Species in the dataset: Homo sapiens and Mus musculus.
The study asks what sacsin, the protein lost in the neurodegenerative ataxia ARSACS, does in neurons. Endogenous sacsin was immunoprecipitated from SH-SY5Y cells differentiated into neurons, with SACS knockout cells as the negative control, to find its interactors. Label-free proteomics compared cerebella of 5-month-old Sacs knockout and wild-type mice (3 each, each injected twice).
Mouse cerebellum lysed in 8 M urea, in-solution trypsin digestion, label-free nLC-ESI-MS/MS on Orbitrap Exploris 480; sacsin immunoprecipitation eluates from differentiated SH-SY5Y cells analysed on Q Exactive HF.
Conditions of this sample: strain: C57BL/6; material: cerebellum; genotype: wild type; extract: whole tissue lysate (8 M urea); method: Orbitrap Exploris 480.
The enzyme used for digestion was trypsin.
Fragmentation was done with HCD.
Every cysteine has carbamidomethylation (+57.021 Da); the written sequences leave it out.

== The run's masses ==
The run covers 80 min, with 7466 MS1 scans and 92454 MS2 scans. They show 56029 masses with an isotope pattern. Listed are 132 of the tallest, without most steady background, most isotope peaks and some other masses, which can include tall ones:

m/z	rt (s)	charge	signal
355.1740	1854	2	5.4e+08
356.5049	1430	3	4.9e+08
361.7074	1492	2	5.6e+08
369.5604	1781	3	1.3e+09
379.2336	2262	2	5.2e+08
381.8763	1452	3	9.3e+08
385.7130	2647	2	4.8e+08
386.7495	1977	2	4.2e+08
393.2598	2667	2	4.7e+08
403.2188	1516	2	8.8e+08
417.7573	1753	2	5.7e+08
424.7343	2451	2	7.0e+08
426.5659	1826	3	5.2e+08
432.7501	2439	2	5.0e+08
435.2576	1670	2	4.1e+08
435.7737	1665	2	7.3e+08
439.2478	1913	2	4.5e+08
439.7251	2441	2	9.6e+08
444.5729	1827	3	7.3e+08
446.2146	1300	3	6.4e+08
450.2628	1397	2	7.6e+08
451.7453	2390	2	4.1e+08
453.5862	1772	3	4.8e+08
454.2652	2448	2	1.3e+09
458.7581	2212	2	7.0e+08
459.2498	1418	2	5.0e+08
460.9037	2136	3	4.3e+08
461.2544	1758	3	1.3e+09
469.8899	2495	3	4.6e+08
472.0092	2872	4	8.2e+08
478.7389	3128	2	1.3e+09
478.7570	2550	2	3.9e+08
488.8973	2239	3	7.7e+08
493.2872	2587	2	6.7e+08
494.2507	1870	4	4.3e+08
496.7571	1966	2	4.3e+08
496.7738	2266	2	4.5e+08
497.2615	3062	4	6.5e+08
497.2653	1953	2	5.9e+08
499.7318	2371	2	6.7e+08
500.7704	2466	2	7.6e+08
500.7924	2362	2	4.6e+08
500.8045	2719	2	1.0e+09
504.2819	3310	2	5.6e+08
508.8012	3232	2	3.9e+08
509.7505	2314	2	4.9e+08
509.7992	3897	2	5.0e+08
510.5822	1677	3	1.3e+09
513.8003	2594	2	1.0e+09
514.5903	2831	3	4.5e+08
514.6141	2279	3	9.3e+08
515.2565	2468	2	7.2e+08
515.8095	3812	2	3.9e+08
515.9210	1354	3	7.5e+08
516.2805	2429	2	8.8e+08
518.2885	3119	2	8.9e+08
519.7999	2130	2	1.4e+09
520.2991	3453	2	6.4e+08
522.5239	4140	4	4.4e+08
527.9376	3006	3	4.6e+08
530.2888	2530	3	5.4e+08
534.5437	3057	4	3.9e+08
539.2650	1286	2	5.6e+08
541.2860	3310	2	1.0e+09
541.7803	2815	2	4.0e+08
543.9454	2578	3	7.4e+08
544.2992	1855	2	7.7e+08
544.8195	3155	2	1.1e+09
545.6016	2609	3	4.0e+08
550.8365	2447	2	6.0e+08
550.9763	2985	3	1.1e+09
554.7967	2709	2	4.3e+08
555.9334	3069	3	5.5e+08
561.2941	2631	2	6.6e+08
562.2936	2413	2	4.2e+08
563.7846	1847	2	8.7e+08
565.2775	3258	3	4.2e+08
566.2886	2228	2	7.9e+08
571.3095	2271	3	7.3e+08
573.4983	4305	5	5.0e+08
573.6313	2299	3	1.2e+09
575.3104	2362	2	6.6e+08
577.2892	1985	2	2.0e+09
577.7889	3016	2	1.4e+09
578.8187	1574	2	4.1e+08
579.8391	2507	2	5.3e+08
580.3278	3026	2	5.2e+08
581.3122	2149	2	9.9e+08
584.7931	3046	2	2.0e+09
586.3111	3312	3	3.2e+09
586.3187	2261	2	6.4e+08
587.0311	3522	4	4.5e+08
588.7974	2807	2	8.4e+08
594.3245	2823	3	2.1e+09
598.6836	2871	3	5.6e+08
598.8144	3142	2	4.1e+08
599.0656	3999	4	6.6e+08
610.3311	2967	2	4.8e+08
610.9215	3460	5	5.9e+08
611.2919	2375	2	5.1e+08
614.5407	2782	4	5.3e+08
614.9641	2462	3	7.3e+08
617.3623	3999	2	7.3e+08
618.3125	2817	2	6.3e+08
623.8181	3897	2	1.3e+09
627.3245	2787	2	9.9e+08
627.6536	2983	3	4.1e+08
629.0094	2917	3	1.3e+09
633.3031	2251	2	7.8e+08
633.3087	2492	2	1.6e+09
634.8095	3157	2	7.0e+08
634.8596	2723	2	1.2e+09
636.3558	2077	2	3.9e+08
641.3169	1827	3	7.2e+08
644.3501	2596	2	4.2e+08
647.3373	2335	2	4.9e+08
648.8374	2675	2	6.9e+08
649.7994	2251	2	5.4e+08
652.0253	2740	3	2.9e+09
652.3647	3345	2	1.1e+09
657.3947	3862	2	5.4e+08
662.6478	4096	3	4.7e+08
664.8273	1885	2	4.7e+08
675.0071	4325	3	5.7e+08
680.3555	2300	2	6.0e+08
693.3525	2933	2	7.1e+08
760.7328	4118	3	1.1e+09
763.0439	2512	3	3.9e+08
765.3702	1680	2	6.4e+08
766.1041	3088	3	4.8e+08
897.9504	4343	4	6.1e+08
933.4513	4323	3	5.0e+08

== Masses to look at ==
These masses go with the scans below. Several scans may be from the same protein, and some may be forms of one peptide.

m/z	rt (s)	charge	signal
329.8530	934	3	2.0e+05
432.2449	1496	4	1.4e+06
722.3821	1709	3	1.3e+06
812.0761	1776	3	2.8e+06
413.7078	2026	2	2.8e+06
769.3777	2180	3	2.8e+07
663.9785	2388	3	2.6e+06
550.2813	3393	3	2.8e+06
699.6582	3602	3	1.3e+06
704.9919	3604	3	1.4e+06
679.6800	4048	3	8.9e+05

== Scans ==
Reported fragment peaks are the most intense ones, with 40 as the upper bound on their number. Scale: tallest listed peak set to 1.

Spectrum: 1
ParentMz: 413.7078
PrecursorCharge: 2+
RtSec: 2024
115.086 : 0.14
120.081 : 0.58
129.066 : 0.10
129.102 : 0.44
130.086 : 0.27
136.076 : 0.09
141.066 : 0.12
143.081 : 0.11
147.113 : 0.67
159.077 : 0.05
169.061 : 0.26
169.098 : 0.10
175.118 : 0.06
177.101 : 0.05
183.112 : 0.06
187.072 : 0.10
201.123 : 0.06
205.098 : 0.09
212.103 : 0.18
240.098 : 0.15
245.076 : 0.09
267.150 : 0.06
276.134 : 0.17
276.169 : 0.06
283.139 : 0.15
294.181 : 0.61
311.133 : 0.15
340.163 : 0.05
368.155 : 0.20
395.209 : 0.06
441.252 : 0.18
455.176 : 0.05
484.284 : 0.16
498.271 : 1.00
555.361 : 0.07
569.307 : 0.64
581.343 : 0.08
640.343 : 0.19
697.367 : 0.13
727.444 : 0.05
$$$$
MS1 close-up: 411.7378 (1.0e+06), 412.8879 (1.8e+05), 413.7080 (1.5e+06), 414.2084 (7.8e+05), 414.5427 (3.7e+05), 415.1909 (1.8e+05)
Assignments:
- 147.113: y1 +K
- 294.181: y2 +F
- 441.252: y3 +F
- 498.271: y4 +G
- 569.307: y5 +A
- 640.343: y6 +A
- 697.367: y7 +G
- 187.072: b2 +EG
- 129.102: y1-H2O
- 130.086: y1-NH3
- 276.169: y2-H2O
- 169.061: b2-H2O
- 240.098: b3-H2O
- 311.133: b4-H2O
- 368.155: b5-H2O
- 159.077: a2
- 115.086: internal AA-CO
- 129.066: internal GA
- 143.081: internal AA
- 177.101: internal GF-CO
- 205.098: internal GF
- 276.134: internal AGF
- 120.081: imm. F
Potential peptides: {"EGAAGFFK": "very strong, 99%"}
From: Intermembrane lipid transfer protein VPS13C (Vps13c, Q8BX70) (or a close relative)

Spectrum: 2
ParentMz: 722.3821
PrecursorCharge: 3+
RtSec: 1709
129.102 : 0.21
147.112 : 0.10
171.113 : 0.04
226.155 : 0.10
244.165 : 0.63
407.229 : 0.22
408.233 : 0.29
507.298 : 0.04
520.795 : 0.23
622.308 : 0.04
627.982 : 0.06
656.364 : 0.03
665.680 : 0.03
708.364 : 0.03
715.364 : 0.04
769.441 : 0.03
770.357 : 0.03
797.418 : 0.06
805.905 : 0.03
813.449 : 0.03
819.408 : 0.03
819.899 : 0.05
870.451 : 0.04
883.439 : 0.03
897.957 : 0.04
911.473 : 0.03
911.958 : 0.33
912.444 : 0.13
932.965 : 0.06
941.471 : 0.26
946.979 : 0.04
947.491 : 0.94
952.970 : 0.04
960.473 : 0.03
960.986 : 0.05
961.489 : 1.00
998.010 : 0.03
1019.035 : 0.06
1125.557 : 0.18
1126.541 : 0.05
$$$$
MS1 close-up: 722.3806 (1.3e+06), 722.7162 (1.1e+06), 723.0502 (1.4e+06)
Assignments:
- 147.112: y1 +K
- 244.165: y2 +P
- 813.449: y9
- 407.229: y9++
- 520.795: y11++ +AR
- 656.364: y13++ +RD
- 941.471: y18++
- 627.982: y18+++
- 998.010: y19++ +L
- 665.680: y19+++
- 171.113: b2 +GL
- 1125.557: b10
- 883.439: b17++
- 911.958: b18++ +G
- 961.489: b19++ +V
- 129.102: y1-H2O
- 226.155: y2-H2O
- 932.965: y18-NH3++
- 708.364: b7-NH3
- 952.970: b19-NH3++
Potential peptides: {"GLLPSQEERDARPASSAGVPK": "strong, 90%"}
From: Tetratricopeptide repeat protein 9A (Ttc9, Q3V038)

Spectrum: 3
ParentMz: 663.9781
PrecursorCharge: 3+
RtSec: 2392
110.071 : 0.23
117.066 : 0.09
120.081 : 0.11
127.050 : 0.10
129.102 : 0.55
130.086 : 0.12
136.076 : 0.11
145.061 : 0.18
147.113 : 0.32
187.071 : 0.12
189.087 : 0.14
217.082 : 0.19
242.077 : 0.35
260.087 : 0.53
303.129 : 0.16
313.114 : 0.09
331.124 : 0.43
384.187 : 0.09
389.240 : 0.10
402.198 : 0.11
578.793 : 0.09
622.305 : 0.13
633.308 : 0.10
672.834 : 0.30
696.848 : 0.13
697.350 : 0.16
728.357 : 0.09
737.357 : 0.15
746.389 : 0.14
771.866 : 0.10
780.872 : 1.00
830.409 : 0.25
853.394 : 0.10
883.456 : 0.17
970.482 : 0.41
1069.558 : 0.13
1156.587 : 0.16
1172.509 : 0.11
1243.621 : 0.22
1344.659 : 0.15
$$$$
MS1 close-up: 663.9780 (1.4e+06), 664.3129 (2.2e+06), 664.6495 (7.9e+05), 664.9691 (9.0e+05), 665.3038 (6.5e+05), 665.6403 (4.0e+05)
Assignments:
- 147.113: y1 +K
- 389.240: y3 +LE
- 633.308: y5 +ED
- 746.389: y6 +I
- 883.456: y7 +H
- 970.482: y8 +S
- 1069.558: y9 +V
- 1156.587: y10 +S
- 578.793: y10++
- 1243.621: y11 +S
- 622.305: y11++
- 1344.659: y12 +T
- 672.834: y12++
- 737.357: y13++ +E
- 780.872: y14++ +S
- 830.409: y15++ +V
- 145.061: b2 +GS
- 260.087: b3 +D
- 331.124: b4 +A
- 129.102: y1-H2O
- 130.086: y1-NH3
- 728.357: y13-H2O++
- 771.866: y14-H2O++
- 127.050: b2-H2O
- 242.077: b3-H2O
- 313.114: b4-H2O
- 117.066: a2
- 303.129: a4
- 187.071: internal DA
- 189.087: internal TS
- 217.082: internal SE
- 110.071: imm. H
Potential peptides: {"GSDAVSETSSVSHIEDLEK": "very strong, 99%"}
From: Pyridoxal-dependent decarboxylase domain-containing protein 1 (Pdxdc1, Q99K01)

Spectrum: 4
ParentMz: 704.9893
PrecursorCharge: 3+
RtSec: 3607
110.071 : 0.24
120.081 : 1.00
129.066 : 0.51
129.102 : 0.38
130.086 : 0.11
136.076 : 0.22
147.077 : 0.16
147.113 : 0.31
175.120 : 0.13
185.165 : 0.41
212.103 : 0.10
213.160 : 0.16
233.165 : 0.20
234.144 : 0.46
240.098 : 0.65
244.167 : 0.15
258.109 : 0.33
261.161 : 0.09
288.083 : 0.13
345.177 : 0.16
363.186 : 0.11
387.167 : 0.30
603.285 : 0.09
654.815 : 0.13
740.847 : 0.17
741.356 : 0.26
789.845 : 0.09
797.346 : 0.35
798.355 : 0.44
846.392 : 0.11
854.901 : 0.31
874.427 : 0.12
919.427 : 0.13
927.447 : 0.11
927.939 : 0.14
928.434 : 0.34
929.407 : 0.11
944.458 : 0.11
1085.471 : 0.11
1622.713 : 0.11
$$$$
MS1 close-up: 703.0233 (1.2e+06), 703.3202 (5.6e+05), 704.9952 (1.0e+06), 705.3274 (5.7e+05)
Assignments:
- 147.113: y1 +K
- 234.144: y2 +S
- 363.186: y3 +E
- 654.815: y10++
- 740.847: y12++ +GD
- 798.355: y13++ +D
- 854.901: y14++ +L
- 928.434: y15++ +F
- 258.109: b2 +EQ
- 129.102: y1-H2O
- 130.086: y1-NH3
- 345.177: y3-H2O
- 789.845: y13-NH3++
- 846.392: y14-NH3++
- 919.427: y15-H2O++
- 240.098: b2-H2O
- 387.167: b3-H2O
- 233.165: internal FL-CO
- 261.161: internal FL
- 288.083: internal DGD
- 603.285: internal RW(+31.99)VE
- 120.081: imm. F
Potential peptides: {"EQFLDGDAWTNRW(+31.99)VESK": "weak, 45%", "EQFLDGDAW(+31.99)TNRWVESK": "weak, 40%", "something unlisted": "very weak, 15%"}
From: Calreticulin (Calr, P14211)

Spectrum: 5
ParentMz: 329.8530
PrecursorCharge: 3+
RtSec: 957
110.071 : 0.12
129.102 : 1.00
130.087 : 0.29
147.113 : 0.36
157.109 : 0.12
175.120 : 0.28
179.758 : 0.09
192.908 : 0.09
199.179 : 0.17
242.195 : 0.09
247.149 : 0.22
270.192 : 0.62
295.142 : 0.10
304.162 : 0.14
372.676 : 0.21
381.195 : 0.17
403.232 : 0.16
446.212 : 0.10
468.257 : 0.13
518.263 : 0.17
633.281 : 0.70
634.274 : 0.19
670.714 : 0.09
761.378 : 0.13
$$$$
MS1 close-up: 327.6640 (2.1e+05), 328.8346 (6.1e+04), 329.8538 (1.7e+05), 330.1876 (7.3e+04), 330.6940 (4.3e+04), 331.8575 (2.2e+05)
Assignments:
- 175.120: y1 +R
- 304.162: y2 +E
- 403.232: y3 +V
- 518.263: y4 +D
- 633.281: y5 +D
- 761.378: y6 +K
- 381.195: y6++
- 157.109: y1-H2O
- 372.676: y6-NH3++
- 199.179: a2
Potential peptides: {"LIKDDVER": "very strong, 99%"}
From: Pyridoxal-dependent decarboxylase domain-containing protein 1 (Pdxdc1, Q99K01)

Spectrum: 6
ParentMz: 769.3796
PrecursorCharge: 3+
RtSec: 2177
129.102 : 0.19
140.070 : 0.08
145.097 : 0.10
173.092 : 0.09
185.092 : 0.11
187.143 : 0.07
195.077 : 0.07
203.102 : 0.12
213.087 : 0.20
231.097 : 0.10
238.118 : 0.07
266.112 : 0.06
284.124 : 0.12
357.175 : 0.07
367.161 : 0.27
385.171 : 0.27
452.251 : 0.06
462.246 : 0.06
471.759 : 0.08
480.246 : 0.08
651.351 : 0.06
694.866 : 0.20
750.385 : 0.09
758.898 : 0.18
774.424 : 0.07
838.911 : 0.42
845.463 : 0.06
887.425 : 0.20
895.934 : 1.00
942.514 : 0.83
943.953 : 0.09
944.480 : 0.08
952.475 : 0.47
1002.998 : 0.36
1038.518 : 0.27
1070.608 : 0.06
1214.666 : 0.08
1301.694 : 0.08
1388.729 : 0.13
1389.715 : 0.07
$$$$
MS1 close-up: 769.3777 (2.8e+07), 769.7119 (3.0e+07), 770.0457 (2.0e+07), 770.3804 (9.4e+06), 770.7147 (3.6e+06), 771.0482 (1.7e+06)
Assignments:
- 462.246: y3 +TWR
- 774.424: y6 +AQL
- 845.463: y7 +A
- 942.514: y8 +P
- 471.759: y8++
- 1070.608: y9 +K
- 1214.666: y11 +GS
- 1301.694: y12 +S
- 651.351: y12++
- 1388.729: y13 +S
- 694.866: y13++
- 758.898: y14++ +Q
- 838.911: y15++ +C
- 895.934: y16++ +N
- 952.475: y17++ +L
- 1002.998: y18++ +T
- 1038.518: y19++ +A
- 231.097: b2 +ET
- 750.385: y14-NH3++
- 887.425: y16-NH3++
- 943.953: y17-NH3++
- 213.087: b2-H2O
- 284.124: b3-H2O
- 385.171: b4-H2O
- 203.102: a2
- 145.097: internal TA-CO
- 173.092: internal TA
Potential peptides: {"ETATLNCQSSGSKPAAQLTWR": "very strong, 99%"}
From: Cell adhesion molecule 3 (Cadm3, Q99N28)

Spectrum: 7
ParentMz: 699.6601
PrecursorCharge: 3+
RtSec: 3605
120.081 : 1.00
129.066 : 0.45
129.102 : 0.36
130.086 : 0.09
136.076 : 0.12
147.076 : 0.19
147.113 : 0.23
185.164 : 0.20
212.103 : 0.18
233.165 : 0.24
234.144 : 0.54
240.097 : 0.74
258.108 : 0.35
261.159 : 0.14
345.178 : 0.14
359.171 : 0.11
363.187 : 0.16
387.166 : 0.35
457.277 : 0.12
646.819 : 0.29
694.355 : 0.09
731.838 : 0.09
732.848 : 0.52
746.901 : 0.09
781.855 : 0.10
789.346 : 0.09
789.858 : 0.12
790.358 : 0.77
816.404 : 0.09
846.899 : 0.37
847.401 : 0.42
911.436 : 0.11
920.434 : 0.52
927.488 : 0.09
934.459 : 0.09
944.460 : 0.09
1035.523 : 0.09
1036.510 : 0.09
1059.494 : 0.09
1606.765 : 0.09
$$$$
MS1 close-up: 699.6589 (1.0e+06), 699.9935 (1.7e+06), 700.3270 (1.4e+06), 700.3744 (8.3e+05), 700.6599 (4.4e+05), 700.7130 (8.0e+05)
Assignments:
- 147.113: y1 +K
- 234.144: y2 +S
- 363.187: y3 +E
- 934.459: y7
- 1035.523: y8 +T
- 646.819: y10++ +AW
- 732.848: y12++ +GD
- 790.358: y13++ +D
- 846.899: y14++ +L
- 920.434: y15++ +F
- 258.108: b2 +EQ
- 129.102: y1-H2O
- 130.086: y1-NH3
- 345.178: y3-H2O
- 781.855: y13-NH3++
- 911.436: y15-H2O++
- 240.097: b2-H2O
- 387.166: b3-H2O
- 233.165: internal FL-CO
- 261.159: internal FL
- 359.171: internal AWT
- 120.081: imm. F
- 847.401: y14++ 13C
Potential peptides: {"EQFLDGDAWTNRW(+15.99)VESK": "moderate, 65%", "something unlisted": "very weak, 35%"}
From: Calreticulin (Calr, P14211), if the peptide is right

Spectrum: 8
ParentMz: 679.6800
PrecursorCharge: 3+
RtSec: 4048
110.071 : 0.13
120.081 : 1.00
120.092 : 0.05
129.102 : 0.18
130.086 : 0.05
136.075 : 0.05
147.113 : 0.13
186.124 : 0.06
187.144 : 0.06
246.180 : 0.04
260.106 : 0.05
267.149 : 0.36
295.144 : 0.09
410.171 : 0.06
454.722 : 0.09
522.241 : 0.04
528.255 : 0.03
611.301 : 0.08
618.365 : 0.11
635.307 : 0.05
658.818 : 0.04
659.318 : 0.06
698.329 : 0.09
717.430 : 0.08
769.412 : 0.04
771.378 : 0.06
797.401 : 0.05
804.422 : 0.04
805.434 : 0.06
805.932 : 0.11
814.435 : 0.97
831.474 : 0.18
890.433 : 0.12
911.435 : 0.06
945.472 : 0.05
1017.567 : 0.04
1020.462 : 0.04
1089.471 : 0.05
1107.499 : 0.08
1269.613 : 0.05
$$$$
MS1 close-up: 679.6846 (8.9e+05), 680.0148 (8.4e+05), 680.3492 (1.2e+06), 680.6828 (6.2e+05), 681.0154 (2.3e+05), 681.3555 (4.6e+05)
Assignments:
- 147.113: y1 +K
- 246.180: y2 +V
- 618.365: y5 +MQI
- 717.430: y6 +V
- 831.474: y7 +N
- 1017.567: y9 +SV
- 814.435: y14++
- 945.472: y16++ +FD
- 295.144: b2 +FF
- 410.171: b3 +D
- 1020.462: b8
- 1107.499: b9 +S
- 129.102: y1-H2O
- 130.086: y1-NH3
- 805.434: y14-H2O++
- 805.932: y14-NH3++
- 1089.471: b9-H2O
- 267.149: a2
- 260.106: internal MQ
- 698.329: internal PRMPES
- 120.081: imm. F
Potential peptides: {"FFDPRMPESVNVMQIVK": "very strong, 99%"}
From: Regulatory-associated protein of mTOR (Rptor, A0A991EQV1)

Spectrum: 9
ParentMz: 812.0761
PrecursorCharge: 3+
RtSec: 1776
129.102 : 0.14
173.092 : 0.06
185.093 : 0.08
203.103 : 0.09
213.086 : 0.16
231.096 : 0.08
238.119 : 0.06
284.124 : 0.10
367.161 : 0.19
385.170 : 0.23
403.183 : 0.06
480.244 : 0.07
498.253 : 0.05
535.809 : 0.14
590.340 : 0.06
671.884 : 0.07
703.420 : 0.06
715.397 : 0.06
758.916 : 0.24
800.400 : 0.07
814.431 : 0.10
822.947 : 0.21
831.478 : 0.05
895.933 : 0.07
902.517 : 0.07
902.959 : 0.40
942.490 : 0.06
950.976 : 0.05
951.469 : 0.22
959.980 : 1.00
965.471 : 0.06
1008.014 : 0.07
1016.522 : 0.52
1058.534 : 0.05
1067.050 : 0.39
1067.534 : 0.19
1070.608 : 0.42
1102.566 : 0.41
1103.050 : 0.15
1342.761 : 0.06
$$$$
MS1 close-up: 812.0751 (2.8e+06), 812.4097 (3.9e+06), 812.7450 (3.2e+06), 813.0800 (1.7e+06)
Relative to scan 6, the neutral mass is about 128.09 Da heavier. The peaks in common include scan 6's b2. Shifted by that mass, divided by the ion's charge: scan 6's y3 to 590.340 (y4 here), y6 to 902.517 (y7 here), y8 to 1070.608 (y9 here), y8++ to 535.809 (y9++ here), y11 to 1342.761 (y12 here).
Assignments:
- 590.340: y4
- 703.420: y5 +L
- 831.478: y6 +Q
- 902.517: y7 +A
- 1070.608: y9 +PA
- 535.809: y9++
- 1342.761: y12 +GSK
- 671.884: y12++
- 715.397: y13++ +S
- 758.916: y14++ +S
- 822.947: y15++ +Q
- 902.959: y16++ +C
- 959.980: y17++ +N
- 1016.522: y18++ +L
- 1067.050: y19++ +T
- 1102.566: y20++ +A
- 231.096: b2 +ET
- 403.183: b4 +AT
- 129.102: y1-H2O
- 814.431: y15-NH3++
- 950.976: y17-H2O++
- 951.469: y17-NH3++
- 1008.014: y18-NH3++
- 1058.534: y19-NH3++
- 213.086: b2-H2O
- 284.124: b3-H2O
- 385.170: b4-H2O
- 498.253: b5-H2O
- 203.103: a2
- 173.092: internal TA
Potential peptides: {"ETATLNCQSSGSKPAAQLTWRK": "very strong, 99%"}
From: Cell adhesion molecule 3 (Cadm3, Q99N28)

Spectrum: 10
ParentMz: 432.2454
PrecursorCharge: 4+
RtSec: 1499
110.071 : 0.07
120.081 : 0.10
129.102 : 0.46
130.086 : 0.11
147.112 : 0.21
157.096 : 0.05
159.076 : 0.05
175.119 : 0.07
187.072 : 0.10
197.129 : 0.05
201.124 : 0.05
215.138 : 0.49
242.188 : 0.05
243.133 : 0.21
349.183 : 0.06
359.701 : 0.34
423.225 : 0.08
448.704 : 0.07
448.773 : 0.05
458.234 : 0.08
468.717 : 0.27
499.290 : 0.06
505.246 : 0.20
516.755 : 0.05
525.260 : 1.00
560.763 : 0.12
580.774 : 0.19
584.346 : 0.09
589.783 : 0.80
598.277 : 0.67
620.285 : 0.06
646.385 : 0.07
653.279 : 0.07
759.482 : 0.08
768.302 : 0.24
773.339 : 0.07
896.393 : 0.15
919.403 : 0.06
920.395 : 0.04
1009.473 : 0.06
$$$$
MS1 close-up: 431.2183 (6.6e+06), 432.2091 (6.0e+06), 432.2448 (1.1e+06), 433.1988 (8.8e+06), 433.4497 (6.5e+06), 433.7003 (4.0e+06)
Assignments:
- 147.112: y1 +K
- 646.385: y5
- 759.482: y6 +I
- 448.773: y7++ +H
- 499.290: y8++ +T
- 584.346: y10++ +GL
- 458.234: b4
- 129.102: y1-H2O
- 130.086: y1-NH3
- 110.071: imm. H
Potential peptides: {"ERTATGLTHIIETRK": "strong, 90%"}
From: Intermembrane lipid transfer protein VPS13C (Vps13c, Q8BX70)
Likely also present: VGELKDDDFEK, charge 3, m/z 432.21; its peaks: b2 157.096, y3 423.225, y5 653.279, y6 768.302, y7 896.393

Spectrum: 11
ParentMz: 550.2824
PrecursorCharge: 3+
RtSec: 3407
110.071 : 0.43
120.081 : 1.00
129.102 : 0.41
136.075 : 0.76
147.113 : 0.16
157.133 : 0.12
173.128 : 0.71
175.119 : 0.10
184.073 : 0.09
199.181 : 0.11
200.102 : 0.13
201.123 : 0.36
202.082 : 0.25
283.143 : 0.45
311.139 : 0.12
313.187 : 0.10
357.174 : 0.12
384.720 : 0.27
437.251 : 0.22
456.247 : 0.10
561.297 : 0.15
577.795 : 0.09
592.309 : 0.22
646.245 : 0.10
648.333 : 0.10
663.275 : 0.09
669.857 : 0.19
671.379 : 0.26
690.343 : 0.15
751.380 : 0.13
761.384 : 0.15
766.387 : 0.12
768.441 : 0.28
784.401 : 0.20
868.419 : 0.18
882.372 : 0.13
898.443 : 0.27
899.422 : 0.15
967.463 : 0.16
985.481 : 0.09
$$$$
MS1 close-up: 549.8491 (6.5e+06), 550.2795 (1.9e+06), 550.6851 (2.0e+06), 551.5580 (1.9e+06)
Assignments:
- 147.113: y1 +K
- 592.309: y5
- 868.419: y7 +FE
- 669.857: y12++
- 751.380: y13++ +Y
- 311.139: b2 +FY
- 577.795: b10++
- 129.102: y1-H2O
- 283.143: a2
- 120.081: imm. F
- 136.075: imm. Y
Potential peptides: {"FYALSAKFEPFSNK": "strong, 90%"}
From: Calreticulin (Calr, P14211)

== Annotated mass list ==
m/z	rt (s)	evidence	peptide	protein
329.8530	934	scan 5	LIKDDVER	Pdxdc1
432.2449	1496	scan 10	ERTATGLTHIIETRK	Vps13c
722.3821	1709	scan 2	GLLPSQEERDARPASSAGVPK	Ttc9
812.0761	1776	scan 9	ETATLNCQSSGSKPAAQLTWRK	Cadm3
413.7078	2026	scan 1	EGAAGFFK	Vps13c (or a close relative)
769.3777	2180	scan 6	ETATLNCQSSGSKPAAQLTWR	Cadm3
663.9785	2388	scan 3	GSDAVSETSSVSHIEDLEK	Pdxdc1
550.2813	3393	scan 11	FYALSAKFEPFSNK	Calr
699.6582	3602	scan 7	EQFLDGDAWTNRW(+15.99)VESK (uncertain)	Calr, if the peptide is right
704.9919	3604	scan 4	EQFLDGDAWTNRW(+31.99)VESK (site uncertain)	Calr
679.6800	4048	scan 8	FFDPRMPESVNVMQIVK	Rptor

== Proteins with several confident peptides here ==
- Scans 1 and 10: 2 peptides of Intermembrane lipid transfer protein VPS13C (Vps13c, Q8BX70). These scans cover residues 671-685 and 3541-3548 of its 3748 residues. 1 of the peptides could also come from a close relative.
- Scans 3 and 5: 2 peptides of Pyridoxal-dependent decarboxylase domain-containing protein 1 (Pdxdc1, Q99K01). These scans cover residues 224-231 and 713-731 of its 787 residues.
- Scans 4 and 11: 2 peptides of Calreticulin (Calr, P14211). These scans cover residues 25-41 and 74-87 of its 416 residues. Scan 7 may belong here too.
- Scans 6 and 9: 2 peptides of Cell adhesion molecule 3 (Cadm3, Q99N28). These scans cover residues 144-165 of its 396 residues.